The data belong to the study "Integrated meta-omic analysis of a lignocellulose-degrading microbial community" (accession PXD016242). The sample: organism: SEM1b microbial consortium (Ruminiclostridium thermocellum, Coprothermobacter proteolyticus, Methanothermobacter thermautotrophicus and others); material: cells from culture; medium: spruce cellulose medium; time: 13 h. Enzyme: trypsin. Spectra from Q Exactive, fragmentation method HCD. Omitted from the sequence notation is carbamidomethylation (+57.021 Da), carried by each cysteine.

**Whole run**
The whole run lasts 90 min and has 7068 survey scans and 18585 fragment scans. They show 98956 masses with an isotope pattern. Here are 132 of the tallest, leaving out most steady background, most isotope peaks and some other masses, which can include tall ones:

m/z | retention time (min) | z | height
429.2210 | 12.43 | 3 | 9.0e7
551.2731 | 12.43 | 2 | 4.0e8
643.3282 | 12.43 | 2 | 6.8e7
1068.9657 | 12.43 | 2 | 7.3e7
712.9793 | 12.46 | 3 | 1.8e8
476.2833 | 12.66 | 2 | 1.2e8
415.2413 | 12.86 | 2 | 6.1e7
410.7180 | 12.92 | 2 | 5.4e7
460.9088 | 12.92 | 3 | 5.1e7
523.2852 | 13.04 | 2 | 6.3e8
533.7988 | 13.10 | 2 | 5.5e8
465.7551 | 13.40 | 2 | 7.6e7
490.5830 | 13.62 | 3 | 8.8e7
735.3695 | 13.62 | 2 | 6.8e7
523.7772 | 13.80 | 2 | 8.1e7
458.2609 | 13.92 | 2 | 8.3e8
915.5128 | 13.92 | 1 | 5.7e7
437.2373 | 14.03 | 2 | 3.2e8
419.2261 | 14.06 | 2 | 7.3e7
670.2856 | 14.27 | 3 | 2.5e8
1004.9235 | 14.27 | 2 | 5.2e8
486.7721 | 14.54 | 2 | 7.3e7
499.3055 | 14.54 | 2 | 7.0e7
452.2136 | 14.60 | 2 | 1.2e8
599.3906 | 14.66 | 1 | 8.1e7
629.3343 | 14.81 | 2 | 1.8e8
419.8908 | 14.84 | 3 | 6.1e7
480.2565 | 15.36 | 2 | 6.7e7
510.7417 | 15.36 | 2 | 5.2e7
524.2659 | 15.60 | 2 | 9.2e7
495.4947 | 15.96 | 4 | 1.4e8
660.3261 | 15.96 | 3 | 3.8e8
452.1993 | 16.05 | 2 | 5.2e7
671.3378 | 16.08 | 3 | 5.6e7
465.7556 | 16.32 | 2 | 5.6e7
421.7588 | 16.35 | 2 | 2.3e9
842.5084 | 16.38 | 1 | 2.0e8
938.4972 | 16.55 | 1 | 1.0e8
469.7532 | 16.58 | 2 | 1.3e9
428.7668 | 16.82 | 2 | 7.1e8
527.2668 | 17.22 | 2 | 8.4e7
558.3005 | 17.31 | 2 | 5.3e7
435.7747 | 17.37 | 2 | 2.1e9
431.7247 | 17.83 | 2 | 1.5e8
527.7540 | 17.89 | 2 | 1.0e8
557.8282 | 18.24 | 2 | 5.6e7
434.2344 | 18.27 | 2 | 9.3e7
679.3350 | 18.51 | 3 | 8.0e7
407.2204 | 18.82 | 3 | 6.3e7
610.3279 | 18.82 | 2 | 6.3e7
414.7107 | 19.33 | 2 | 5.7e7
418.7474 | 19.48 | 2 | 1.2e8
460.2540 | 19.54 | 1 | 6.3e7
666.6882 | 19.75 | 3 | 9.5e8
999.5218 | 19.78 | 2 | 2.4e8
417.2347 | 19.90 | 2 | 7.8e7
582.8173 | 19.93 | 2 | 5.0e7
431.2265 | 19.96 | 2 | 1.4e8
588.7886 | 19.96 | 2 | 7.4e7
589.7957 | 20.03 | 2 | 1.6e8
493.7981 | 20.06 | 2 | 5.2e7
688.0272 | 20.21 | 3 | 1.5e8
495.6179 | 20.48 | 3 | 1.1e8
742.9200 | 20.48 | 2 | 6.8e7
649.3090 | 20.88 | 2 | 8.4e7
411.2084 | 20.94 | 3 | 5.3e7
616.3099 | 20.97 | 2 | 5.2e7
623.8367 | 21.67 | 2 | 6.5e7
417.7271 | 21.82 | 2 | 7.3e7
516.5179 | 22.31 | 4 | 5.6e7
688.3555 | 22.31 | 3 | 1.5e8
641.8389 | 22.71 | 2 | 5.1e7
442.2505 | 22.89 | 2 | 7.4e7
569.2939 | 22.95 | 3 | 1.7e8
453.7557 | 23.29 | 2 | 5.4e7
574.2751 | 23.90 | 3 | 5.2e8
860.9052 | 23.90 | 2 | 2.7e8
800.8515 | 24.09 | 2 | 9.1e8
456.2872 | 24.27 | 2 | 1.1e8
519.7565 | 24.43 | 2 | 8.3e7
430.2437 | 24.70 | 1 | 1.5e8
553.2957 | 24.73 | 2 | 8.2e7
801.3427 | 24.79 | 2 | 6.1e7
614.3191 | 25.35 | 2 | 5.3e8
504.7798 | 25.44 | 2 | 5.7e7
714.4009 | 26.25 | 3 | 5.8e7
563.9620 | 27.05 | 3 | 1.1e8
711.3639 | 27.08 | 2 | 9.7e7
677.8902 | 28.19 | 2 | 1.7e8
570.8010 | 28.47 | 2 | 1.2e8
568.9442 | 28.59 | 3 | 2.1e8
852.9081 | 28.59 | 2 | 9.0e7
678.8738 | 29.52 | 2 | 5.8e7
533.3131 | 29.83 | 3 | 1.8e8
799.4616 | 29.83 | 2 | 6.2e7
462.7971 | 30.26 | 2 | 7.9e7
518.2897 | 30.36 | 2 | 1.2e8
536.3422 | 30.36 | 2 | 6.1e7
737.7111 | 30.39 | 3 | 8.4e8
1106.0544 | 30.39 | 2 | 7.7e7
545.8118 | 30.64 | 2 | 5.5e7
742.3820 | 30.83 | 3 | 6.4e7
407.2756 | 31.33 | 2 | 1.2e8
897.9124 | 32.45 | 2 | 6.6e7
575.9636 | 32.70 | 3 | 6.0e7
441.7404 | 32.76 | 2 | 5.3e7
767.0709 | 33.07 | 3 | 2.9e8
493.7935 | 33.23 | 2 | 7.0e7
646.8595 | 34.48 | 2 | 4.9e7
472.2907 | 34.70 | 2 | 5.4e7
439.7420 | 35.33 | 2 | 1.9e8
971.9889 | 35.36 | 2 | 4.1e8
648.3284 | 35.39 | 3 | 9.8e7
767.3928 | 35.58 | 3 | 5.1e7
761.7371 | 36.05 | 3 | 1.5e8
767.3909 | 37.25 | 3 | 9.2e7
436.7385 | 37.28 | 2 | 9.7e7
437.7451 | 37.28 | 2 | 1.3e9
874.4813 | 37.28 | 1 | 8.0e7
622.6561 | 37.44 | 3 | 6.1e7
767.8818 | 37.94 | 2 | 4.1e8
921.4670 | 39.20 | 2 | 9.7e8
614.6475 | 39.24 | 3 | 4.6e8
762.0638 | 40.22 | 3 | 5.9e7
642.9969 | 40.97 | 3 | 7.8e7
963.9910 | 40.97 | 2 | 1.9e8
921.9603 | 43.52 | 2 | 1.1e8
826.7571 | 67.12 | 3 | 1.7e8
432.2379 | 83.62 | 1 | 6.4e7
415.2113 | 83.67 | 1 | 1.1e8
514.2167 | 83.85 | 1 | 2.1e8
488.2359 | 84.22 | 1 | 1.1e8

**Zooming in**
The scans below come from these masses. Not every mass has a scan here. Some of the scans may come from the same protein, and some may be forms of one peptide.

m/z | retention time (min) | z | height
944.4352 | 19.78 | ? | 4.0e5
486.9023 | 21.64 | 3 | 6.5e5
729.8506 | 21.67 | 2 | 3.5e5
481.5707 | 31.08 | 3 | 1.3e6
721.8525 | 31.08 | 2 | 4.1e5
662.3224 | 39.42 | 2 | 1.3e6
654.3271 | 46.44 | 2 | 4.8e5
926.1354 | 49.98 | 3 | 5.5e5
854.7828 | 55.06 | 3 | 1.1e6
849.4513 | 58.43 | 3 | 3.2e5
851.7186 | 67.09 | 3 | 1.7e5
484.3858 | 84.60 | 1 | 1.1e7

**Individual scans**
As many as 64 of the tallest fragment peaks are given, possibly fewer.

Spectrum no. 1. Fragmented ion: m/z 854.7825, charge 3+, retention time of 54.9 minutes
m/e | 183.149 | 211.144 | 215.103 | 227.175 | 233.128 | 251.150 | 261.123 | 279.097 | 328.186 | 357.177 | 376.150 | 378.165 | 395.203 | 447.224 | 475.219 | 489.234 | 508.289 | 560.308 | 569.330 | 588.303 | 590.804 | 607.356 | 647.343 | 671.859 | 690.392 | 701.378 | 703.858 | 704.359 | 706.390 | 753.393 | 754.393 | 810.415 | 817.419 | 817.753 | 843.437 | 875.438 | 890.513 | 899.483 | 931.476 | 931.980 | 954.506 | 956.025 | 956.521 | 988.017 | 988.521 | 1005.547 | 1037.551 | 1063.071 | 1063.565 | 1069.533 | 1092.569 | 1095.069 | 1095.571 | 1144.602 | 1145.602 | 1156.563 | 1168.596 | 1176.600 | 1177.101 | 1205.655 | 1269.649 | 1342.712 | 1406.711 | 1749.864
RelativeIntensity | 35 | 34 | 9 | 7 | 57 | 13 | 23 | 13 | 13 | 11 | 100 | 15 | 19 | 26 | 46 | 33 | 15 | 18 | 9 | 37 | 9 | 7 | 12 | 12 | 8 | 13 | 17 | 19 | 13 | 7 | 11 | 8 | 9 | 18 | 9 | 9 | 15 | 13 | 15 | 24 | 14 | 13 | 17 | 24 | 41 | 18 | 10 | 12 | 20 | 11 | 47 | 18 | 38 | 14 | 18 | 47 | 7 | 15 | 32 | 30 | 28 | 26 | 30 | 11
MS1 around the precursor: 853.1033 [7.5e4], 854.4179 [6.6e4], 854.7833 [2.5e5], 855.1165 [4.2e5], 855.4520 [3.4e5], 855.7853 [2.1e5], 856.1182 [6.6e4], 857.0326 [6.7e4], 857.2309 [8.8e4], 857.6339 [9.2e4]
Sequences that fit:
1. LPYDVIIENVHLSDSLM[Oxidation]VLGYR | 99%
From: Redox-sensing transcriptional repressor Rex (rex, A3DGE0, Acetivibrio thermocellus)
Peak labels: y3 (395.20), y4 (508.29), y5 (607.36), y6 (754.39), y8 (954.51), y9 (1069.53), y10 (1156.56), y11 (1269.65), y12 (1406.71), y12++ (703.86), y13++ (753.39), y14++ (810.42), y16++ (931.48), y17++ (988.02), y18++ (1037.55), y19++ (1095.07), y20++ (1176.60), b2 (211.14), b4 (489.23), b5 (588.30), b11++ (647.34), y6-CH4SO (690.39), y8-CH4SO (890.51), y10-CH4SO (1092.57), y11-CH4SO (1205.66), y12-CH4SO (1342.71), y12-CH4SO++ (671.86), y16-CH4SO++ (899.48), y17-CH4SO++ (956.03), y19-CH4SO++ (1063.07), y20-CH4SO++ (1144.60), a2 (183.15), a5 (560.31), DVI internal (328.19), IEN internal (357.18), PYD internal (376.15), YDV internal (378.17), SLM[Oxidation]V internal (447.22), PYDV internal (475.22), y12++ isotope (704.36), y16++ isotope (931.98), y17-CH4SO++ isotope (956.52), y17++ isotope (988.52), y19-CH4SO++ isotope (1063.57), y19++ isotope (1095.57), y20++ isotope (1177.10)

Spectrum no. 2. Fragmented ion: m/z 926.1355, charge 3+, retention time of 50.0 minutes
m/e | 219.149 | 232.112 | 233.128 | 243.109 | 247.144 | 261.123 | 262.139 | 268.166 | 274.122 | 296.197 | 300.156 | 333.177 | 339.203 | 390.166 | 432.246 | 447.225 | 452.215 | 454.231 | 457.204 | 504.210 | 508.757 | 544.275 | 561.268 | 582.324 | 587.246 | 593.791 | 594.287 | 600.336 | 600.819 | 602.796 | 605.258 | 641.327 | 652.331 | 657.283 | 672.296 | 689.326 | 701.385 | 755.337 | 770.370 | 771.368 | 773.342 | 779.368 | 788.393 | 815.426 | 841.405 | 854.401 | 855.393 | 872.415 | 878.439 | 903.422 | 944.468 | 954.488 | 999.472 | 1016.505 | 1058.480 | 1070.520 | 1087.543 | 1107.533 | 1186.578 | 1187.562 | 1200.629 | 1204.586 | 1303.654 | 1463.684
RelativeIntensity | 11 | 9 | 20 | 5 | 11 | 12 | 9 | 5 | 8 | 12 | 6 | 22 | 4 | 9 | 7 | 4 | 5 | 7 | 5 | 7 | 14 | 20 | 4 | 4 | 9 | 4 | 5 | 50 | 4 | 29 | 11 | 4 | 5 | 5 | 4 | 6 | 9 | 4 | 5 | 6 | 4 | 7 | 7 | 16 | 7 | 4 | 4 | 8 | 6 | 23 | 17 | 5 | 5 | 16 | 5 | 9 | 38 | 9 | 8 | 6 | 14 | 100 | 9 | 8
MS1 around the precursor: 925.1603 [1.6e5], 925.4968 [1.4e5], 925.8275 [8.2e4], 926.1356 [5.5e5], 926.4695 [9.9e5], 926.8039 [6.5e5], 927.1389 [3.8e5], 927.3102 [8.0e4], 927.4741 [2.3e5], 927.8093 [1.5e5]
Sequences that fit:
1. FVAENQVDIAILCVPYENTPAVADK | 99%
From: Redox-sensing transcriptional repressor Rex (rex, A3DGE0, Acetivibrio thermocellus)
Peak labels: y2 (262.14), y3 (333.18), y4 (432.25), y6 (600.34), y7 (701.39), y8 (815.43), y9 (944.47), y10 (1107.53), y11 (1204.59), y11++ (602.80), y12 (1303.65), y12++ (652.33), y13 (1463.68), b2 (247.14), b4 (447.23), b5 (561.27), b6 (689.33), b7 (788.39), b8 (903.42), b9 (1016.51), b10 (1087.54), b11 (1200.63), y6-H2O (582.32), y11-H2O (1186.58), y11-NH3 (1187.56), y11-H2O++ (593.79), y11-NH3++ (594.29), b6-NH3 (672.30), b7-NH3 (771.37), b9-NH3 (999.47), b10-NH3 (1070.52), a2 (219.15), PY-CO internal (233.13), NQ internal (243.11), PY internal (261.12), PAV internal (268.17), LC internal (274.12), VAE internal (300.16), PAVA internal (339.20), PYE internal (390.17), PAVAD internal (454.23), NQVD internal (457.20), PYEN internal (504.21), PYENT internal (605.26)

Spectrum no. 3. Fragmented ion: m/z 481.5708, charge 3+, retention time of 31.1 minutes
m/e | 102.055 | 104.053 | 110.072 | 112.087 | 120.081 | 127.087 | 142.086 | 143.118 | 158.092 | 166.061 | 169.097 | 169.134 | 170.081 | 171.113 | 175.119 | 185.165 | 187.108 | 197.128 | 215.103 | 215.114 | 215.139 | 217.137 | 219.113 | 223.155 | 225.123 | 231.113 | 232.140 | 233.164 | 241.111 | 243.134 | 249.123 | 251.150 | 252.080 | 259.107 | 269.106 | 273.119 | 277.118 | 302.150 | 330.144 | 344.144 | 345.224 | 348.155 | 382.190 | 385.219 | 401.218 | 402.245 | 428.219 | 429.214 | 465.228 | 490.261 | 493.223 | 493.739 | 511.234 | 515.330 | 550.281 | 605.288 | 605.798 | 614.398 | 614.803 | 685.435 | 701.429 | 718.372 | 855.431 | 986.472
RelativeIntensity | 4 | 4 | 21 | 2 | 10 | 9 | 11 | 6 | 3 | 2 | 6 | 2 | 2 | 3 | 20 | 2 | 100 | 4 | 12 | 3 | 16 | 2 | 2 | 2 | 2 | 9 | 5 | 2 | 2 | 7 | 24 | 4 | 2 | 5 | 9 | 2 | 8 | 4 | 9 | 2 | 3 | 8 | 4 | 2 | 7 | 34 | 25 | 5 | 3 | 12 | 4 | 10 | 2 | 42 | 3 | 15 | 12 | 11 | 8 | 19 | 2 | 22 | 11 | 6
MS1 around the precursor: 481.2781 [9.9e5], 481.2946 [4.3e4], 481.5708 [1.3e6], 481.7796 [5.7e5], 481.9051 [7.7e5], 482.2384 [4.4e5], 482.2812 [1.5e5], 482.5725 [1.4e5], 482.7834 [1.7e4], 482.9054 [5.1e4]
Sequences that fit:
1. DVEIMHLDSLDR | 99%
From: Redox-sensing transcriptional repressor Rex (rex, A3DGE0, Acetivibrio thermocellus)
Peak labels: y1 (175.12), y4 (490.26), y5 (605.29), y6 (718.37), y7 (855.43), y7++ (428.22), y8 (986.47), y8++ (493.74), y9++ (550.28), y10++ (614.80), b2 (215.10), b3 (344.14), y1-NH3 (158.09), y2-NH3 (273.12), y3-H2O (385.22), y10-H2O++ (605.80), a2 (187.11), EI-CO internal (215.14), HL-CO internal (223.16), EI-H2O internal (225.12), MH-CO internal (241.11), EI internal (243.13), HL internal (251.15), MH internal (269.11), IMH internal (382.19), EIMH internal (511.23), imm. E (102.06), imm. M (104.05), imm. H (110.07), imm. R-NH3 (112.09)

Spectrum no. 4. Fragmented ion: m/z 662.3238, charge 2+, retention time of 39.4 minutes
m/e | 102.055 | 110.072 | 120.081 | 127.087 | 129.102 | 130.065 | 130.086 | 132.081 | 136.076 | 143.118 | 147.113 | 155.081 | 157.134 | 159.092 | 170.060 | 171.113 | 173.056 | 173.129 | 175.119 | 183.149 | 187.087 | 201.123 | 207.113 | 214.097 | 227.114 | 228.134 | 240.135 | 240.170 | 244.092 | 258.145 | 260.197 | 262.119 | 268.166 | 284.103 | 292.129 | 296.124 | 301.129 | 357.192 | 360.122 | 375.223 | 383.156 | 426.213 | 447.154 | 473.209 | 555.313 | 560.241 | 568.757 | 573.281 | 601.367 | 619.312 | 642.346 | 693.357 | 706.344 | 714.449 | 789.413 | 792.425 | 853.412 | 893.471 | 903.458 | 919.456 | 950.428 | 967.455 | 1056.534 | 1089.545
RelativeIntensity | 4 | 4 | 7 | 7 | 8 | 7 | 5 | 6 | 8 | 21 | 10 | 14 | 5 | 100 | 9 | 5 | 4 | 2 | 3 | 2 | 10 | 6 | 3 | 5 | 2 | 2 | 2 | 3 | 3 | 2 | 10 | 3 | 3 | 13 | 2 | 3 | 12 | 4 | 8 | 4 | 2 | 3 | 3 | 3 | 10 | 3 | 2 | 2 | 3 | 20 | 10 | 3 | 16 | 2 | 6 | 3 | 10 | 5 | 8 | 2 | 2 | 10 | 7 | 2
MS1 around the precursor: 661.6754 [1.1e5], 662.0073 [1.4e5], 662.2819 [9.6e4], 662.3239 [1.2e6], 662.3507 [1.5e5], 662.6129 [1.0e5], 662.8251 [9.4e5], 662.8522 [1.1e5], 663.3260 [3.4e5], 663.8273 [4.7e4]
Sequences that fit:
1. GLWNFSPM[Oxidation]DLK | 99%
From: Redox-sensing transcriptional repressor Rex (rex, A3DGE0, Acetivibrio thermocellus)
Peak labels: y1 (147.11), y2 (260.20), y3 (375.22), y5 (619.31), y6 (706.34), y7 (853.41), y8 (967.46), b2 (171.11), b3 (357.19), y1-H2O (129.10), y1-NH3 (130.09), y5-CH4SO (555.31), y6-CH4SO (642.35), y7-CH4SO (789.41), y8-CH4SO (903.46), y8-NH3 (950.43), y9-NH3++ (568.76), a2 (143.12), NF internal (262.12), WN internal (301.13), PM[Oxidation]D internal (360.12), SPM[Oxidation]D internal (447.15), PM[Oxidation]DL internal (473.21), imm. F (120.08), imm. W (159.09)

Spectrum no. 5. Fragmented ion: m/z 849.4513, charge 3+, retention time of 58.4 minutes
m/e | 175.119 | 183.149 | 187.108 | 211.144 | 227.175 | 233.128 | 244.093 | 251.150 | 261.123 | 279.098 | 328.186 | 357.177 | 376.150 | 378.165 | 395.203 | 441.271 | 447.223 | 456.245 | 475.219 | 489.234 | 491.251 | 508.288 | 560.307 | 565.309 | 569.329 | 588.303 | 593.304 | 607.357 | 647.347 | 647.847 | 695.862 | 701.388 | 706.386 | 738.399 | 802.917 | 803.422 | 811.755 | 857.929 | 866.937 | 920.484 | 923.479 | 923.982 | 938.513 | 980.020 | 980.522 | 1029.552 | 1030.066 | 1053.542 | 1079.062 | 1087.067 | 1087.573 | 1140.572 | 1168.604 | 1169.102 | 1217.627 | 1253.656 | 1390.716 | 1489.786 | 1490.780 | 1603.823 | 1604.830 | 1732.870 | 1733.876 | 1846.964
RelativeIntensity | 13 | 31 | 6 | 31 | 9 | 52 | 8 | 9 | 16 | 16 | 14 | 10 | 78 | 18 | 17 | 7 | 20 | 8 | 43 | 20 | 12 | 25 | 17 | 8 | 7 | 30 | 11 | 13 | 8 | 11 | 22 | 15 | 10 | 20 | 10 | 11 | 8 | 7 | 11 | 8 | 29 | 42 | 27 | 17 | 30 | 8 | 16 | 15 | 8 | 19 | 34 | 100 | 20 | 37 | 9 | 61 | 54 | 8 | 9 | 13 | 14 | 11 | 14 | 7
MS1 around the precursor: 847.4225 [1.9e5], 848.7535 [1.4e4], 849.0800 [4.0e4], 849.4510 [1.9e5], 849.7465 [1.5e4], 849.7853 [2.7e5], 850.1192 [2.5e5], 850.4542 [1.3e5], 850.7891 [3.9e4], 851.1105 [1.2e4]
Compared with scan 1, the neutral mass is about 15.99 Da lighter. Shared peaks include that scan's b2, b4, b5, b11++, y3, y4 and y5. Moved by the same mass: scan 1's y6 to 738.40, y8 to 938.51, y9 to 1053.54, y10 to 1140.57, y11 to 1253.66.
Sequences that fit:
1. LPYDVIIENVHLSDSLMVLGYR | 99%
From: Redox-sensing transcriptional repressor Rex (rex, A3DGE0, Acetivibrio thermocellus)
Peak labels: y1 (175.12), y3 (395.20), y4 (508.29), y5 (607.36), y6 (738.40), y8 (938.51), y9 (1053.54), y10 (1140.57), y11 (1253.66), y12 (1390.72), y12++ (695.86), y13 (1489.79), y14 (1603.82), y15 (1732.87), y15++ (866.94), y16++ (923.48), y17++ (980.02), y18++ (1029.55), y19++ (1087.07), y20++ (1168.60), y21+++ (811.76), b2 (211.14), b4 (489.23), b5 (588.30), b6 (701.39), b11++ (647.35), y15-H2O++ (857.93), a2 (183.15), a5 (560.31), II internal (227.18), PY-CO internal (233.13), EN internal (244.09), HL internal (251.15), PY internal (261.12), YD internal (279.10), DVI internal (328.19), IEN internal (357.18), PYD internal (376.15), YDV internal (378.17), DVII internal (441.27), IENV internal (456.25), PYDV internal (475.22), YDVI internal (491.25), b11++ isotope (647.85), y16++ isotope (923.98), y17++ isotope (980.52), y19++ isotope (1087.57), y20++ isotope (1169.10), y13 isotope (1490.78), y14 isotope (1604.83), y15 isotope (1733.88)

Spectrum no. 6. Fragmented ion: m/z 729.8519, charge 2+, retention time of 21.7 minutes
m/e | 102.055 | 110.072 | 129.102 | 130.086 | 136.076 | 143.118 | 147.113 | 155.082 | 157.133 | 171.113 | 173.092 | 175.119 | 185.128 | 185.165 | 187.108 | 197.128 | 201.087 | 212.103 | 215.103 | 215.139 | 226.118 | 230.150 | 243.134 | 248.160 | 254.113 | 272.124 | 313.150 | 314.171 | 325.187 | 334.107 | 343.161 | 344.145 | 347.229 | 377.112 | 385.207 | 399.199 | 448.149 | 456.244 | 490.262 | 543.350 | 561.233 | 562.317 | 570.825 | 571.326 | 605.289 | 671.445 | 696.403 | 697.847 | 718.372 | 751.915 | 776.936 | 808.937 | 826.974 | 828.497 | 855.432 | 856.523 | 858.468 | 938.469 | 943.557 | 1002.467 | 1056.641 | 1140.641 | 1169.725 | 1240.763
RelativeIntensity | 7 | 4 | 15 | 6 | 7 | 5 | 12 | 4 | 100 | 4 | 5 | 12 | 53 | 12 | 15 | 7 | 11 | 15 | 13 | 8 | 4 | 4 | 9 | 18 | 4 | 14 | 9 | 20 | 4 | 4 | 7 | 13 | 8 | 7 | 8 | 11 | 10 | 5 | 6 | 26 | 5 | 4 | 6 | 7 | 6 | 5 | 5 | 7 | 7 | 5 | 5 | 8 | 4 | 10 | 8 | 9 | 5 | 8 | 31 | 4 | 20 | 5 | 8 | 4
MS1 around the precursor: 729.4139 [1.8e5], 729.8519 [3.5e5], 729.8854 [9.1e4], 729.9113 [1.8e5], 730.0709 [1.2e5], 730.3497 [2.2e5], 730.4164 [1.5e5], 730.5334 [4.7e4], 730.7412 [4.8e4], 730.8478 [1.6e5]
Compared with scan 3, the neutral mass is about 16.00 Da heavier. The peaks in common include that scan's b2, b3, y1, y4, y5, y6 and y7. Shifted by that mass: that scan's y8 to 1002.47.
Sequences that fit:
1. DVEIM[Oxidation]HLDSLDR | 90%
From: Redox-sensing transcriptional repressor Rex (rex, A3DGE0, Acetivibrio thermocellus)
Peak labels: y1 (175.12), y4 (490.26), y5 (605.29), y6 (718.37), y7 (855.43), y8 (1002.47), b2 (215.10), b3 (344.15), y8-CH4SO (938.47), a2 (187.11), prec-CH4SO++ (697.85), imm. E (102.06), imm. H (110.07)

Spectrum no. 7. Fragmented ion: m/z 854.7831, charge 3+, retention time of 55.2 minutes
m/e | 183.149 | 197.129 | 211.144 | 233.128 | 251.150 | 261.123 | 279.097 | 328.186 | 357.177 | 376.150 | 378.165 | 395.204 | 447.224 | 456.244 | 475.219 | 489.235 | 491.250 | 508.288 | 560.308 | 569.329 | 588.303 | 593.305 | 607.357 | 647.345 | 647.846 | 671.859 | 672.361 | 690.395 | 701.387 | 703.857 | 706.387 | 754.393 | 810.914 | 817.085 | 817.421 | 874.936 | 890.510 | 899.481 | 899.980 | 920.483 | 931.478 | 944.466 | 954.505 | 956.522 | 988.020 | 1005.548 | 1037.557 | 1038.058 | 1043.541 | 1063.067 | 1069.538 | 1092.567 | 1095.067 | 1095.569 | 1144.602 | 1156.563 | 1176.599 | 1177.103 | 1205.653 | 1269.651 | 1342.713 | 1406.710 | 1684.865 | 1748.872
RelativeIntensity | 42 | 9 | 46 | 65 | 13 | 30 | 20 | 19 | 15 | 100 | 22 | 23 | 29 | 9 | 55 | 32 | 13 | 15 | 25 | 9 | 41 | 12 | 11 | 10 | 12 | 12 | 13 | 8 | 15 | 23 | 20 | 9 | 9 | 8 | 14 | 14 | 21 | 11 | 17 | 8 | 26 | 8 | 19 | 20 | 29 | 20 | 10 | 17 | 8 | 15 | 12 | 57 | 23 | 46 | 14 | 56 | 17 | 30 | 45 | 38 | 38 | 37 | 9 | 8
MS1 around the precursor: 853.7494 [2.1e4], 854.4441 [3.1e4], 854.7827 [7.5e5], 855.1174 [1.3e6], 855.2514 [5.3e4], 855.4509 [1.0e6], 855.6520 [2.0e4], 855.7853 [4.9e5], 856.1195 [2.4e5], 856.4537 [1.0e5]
Same precursor as scan 1 and at about the same time. Recurring here: that scan's y11, y12, y12++, y16++, y17++, y18++, y19++ and y20++.
Sequences that fit:
1. LPYDVIIENVHLSDSLM[Oxidation]VLGYR | 99%
From: Redox-sensing transcriptional repressor Rex (rex, A3DGE0, Acetivibrio thermocellus)
Peak labels: y3 (395.20), y4 (508.29), y5 (607.36), y6 (754.39), y8 (954.51), y9 (1069.54), y10 (1156.56), y11 (1269.65), y12 (1406.71), y12++ (703.86), y15 (1748.87), y15++ (874.94), y16++ (931.48), y17++ (988.02), y18++ (1037.56), y19++ (1095.07), y20++ (1176.60), y21+++ (817.09), b2 (211.14), b4 (489.24), b5 (588.30), b6 (701.39), b11++ (647.35), y6-CH4SO (690.40), y8-CH4SO (890.51), y10-CH4SO (1092.57), y11-CH4SO (1205.65), y12-CH4SO (1342.71), y12-CH4SO++ (671.86), y15-CH4SO (1684.87), y16-CH4SO++ (899.48), y18-CH4SO++ (1005.55), y19-CH4SO++ (1063.07), y20-CH4SO++ (1144.60), a2 (183.15), a5 (560.31), DVI internal (328.19), IEN internal (357.18), PYD internal (376.15), YDV internal (378.17), SLM[Oxidation]V internal (447.22), IENV internal (456.24), PYDV internal (475.22), YDVI internal (491.25), b11++ isotope (647.85), y12-CH4SO++ isotope (672.36), y21+++ isotope (817.42), y16-CH4SO++ isotope (899.98), y18++ isotope (1038.06), y19++ isotope (1095.57), y20++ isotope (1177.10)

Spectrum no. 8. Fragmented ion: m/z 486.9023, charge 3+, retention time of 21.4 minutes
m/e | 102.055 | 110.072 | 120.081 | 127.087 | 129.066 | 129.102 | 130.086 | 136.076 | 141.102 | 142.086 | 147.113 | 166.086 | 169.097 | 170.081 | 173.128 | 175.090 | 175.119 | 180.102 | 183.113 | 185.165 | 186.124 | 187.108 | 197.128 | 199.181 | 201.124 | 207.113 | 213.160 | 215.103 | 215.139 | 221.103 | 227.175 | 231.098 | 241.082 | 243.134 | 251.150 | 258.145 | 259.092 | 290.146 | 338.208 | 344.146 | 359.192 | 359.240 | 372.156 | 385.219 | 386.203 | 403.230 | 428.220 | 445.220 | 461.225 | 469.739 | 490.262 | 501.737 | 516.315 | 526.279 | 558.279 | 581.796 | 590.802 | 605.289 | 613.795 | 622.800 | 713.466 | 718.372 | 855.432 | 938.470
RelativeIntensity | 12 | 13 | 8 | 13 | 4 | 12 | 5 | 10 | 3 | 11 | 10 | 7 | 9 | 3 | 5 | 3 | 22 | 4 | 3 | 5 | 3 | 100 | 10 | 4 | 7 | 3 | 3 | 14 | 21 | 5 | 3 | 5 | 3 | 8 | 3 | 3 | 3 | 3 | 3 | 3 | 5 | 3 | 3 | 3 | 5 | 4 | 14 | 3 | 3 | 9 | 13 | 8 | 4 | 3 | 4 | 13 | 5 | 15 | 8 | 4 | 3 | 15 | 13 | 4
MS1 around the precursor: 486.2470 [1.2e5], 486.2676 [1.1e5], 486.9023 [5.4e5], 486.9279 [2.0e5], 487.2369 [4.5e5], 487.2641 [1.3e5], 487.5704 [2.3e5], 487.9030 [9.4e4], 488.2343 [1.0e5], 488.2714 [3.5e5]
Same neutral mass as scan 6, in a different charge state and at about the same time. Shared peaks include scan 6's b2, b3, y1, y4, y5, y6 and y7.
Sequences that fit:
1. DVEIM[Oxidation]HLDSLDR | 99%
From: Redox-sensing transcriptional repressor Rex (rex, A3DGE0, Acetivibrio thermocellus)
Peak labels: y1 (175.12), y2 (290.15), y3 (403.23), y4 (490.26), y5 (605.29), y6 (718.37), y7 (855.43), y7++ (428.22), y8++ (501.74), y9++ (558.28), y10++ (622.80), b2 (215.10), b3 (344.15), y3-H2O (385.22), y3-NH3 (386.20), y8-CH4SO (938.47), y8-CH4SO++ (469.74), y9-CH4SO++ (526.28), y10-CH4SO++ (590.80), y10-H2O++ (613.80), a2 (187.11), SL-CO internal (173.13), SL-H2O internal (183.11), SL internal (201.12), EI-CO internal (215.14), EI internal (243.13), HL internal (251.15), imm. E (102.06), imm. H (110.07)

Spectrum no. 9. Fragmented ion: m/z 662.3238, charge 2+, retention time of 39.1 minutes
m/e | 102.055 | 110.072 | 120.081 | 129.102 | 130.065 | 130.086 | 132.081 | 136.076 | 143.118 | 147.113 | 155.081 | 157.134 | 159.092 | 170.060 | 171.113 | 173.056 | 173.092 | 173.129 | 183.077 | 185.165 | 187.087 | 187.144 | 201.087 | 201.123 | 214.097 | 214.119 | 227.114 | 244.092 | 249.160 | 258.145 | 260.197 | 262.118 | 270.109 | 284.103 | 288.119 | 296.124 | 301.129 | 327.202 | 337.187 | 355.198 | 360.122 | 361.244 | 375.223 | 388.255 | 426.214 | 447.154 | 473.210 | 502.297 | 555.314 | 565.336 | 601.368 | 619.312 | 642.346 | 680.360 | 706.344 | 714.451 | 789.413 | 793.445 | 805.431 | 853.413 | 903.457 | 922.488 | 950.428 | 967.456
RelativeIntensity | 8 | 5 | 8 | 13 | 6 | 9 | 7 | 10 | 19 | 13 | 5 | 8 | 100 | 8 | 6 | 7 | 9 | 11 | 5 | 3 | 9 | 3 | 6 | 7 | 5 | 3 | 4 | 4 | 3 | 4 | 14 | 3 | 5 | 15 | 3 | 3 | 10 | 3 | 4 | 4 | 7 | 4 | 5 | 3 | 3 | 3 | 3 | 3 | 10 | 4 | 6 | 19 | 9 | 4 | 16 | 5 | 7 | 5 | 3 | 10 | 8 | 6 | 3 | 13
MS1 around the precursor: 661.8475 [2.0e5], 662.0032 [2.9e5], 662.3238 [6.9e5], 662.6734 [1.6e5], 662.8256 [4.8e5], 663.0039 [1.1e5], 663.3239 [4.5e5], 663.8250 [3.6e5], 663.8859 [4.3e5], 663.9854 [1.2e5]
Same precursor as scan 4 and at about the same time. The peaks in common include scan 4's b2, y1, y2, y3, y5, y6, y7 and y8.
Sequences that fit:
1. GLWNFSPM[Oxidation]DLK | 99%
From: Redox-sensing transcriptional repressor Rex (rex, A3DGE0, Acetivibrio thermocellus)
Peak labels: y1 (147.11), y2 (260.20), y3 (375.22), y5 (619.31), y6 (706.34), y7 (853.41), y8 (967.46), b2 (171.11), y1-H2O (129.10), y1-NH3 (130.09), y5-CH4SO (555.31), y6-CH4SO (642.35), y7-CH4SO (789.41), y8-CH4SO (903.46), y8-NH3 (950.43), a2 (143.12), NF internal (262.12), WN internal (301.13), PM[Oxidation]D internal (360.12), SPM[Oxidation]D internal (447.15), PM[Oxidation]DL internal (473.21), imm. F (120.08), imm. W (159.09)

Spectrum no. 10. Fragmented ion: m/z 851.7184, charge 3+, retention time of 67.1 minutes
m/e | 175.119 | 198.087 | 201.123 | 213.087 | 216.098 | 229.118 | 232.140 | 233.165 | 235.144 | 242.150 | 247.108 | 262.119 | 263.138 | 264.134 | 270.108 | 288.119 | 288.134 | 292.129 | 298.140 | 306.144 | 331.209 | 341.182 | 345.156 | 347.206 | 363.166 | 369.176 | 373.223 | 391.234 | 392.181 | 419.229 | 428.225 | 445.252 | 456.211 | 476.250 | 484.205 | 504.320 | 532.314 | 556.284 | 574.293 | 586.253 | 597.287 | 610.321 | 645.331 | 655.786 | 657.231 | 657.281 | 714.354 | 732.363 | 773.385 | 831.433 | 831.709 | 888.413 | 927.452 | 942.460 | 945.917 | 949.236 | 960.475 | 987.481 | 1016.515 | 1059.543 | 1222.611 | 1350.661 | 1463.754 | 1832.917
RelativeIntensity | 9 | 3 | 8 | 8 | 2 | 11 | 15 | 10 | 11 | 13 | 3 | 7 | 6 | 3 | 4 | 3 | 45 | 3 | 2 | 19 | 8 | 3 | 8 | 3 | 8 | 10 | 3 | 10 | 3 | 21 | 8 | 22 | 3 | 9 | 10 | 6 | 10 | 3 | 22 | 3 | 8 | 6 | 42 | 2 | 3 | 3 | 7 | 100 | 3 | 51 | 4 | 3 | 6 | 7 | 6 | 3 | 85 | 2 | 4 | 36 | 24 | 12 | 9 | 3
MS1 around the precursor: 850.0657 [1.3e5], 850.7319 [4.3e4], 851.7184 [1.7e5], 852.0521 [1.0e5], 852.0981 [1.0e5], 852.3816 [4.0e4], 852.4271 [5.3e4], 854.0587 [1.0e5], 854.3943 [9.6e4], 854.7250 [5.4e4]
Sequences that fit: unknown

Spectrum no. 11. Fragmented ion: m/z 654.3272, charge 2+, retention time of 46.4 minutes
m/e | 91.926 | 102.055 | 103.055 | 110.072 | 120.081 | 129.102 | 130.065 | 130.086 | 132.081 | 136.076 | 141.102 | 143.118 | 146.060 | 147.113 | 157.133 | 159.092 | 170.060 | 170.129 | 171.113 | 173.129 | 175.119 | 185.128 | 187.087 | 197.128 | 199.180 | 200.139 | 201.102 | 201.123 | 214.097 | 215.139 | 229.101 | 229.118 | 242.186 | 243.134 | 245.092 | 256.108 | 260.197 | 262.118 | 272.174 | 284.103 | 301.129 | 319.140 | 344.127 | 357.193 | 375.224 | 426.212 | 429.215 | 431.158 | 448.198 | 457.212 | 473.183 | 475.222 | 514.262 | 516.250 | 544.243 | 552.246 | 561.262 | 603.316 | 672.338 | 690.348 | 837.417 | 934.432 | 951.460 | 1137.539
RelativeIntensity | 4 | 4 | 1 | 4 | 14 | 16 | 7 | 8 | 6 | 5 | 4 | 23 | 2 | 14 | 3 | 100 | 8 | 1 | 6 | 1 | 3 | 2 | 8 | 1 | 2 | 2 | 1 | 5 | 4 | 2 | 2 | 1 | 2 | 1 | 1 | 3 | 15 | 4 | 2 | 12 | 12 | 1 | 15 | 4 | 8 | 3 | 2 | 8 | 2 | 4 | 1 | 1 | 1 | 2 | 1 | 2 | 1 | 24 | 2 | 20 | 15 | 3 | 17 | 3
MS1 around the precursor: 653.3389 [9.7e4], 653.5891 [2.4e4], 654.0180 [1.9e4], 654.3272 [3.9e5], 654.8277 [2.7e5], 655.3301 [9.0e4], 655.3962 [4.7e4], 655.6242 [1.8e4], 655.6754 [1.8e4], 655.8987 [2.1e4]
Against scan 4, the neutral mass is about 15.99 Da lighter. Recurring here: that scan's b2, b3, y1, y2 and y3. Moved by the same mass: scan 4's y5 to 603.32, y6 to 690.35, y7 to 837.42, y8 to 951.46.
Sequences that fit:
1. GLWNFSPMDLK | 99%
From: Redox-sensing transcriptional repressor Rex (rex, A3DGE0, Acetivibrio thermocellus)
Peak labels: y1 (147.11), y2 (260.20), y3 (375.22), y5 (603.32), y6 (690.35), y7 (837.42), y8 (951.46), y9 (1137.54), b2 (171.11), b3 (357.19), y1-H2O (129.10), y1-NH3 (130.09), y2-H2O (242.19), y6-H2O (672.34), y8-NH3 (934.43), a2 (143.12), DL-CO internal (201.12), PM internal (229.10), DL internal (229.12), NF internal (262.12), WN internal (301.13), PMD internal (344.13), SPMD internal (431.16), WNF internal (448.20), PMDL internal (457.21), imm. F (120.08), imm. W (159.09)

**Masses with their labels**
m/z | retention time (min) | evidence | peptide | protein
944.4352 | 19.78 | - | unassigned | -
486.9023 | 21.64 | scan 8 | DVEIM[Oxidation]HLDSLDR | rex
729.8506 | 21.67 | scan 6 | DVEIM[Oxidation]HLDSLDR | rex
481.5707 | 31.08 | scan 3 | DVEIMHLDSLDR | rex
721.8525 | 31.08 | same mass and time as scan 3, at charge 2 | DVEIMHLDSLDR | rex
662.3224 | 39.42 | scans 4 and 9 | GLWNFSPM[Oxidation]DLK | rex
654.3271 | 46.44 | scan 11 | GLWNFSPMDLK | rex
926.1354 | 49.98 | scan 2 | FVAENQVDIAILCVPYENTPAVADK | rex
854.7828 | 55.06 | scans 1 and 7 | LPYDVIIENVHLSDSLM[Oxidation]VLGYR | rex
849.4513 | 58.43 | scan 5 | LPYDVIIENVHLSDSLMVLGYR | rex
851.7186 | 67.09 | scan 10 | unassigned | -
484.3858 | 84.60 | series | probably a PEG-type polymer or detergent, one of a series 44.026 Da apart in neutral mass | -

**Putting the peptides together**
- Scans 1, 2, 3, 4, 5, 6, 7, 8, 9 and 11: 4 peptides of Redox-sensing transcriptional repressor Rex (rex, A3DGE0, Acetivibrio thermocellus). These scans cover residues 129-165 and 173-205 of its 217 residues.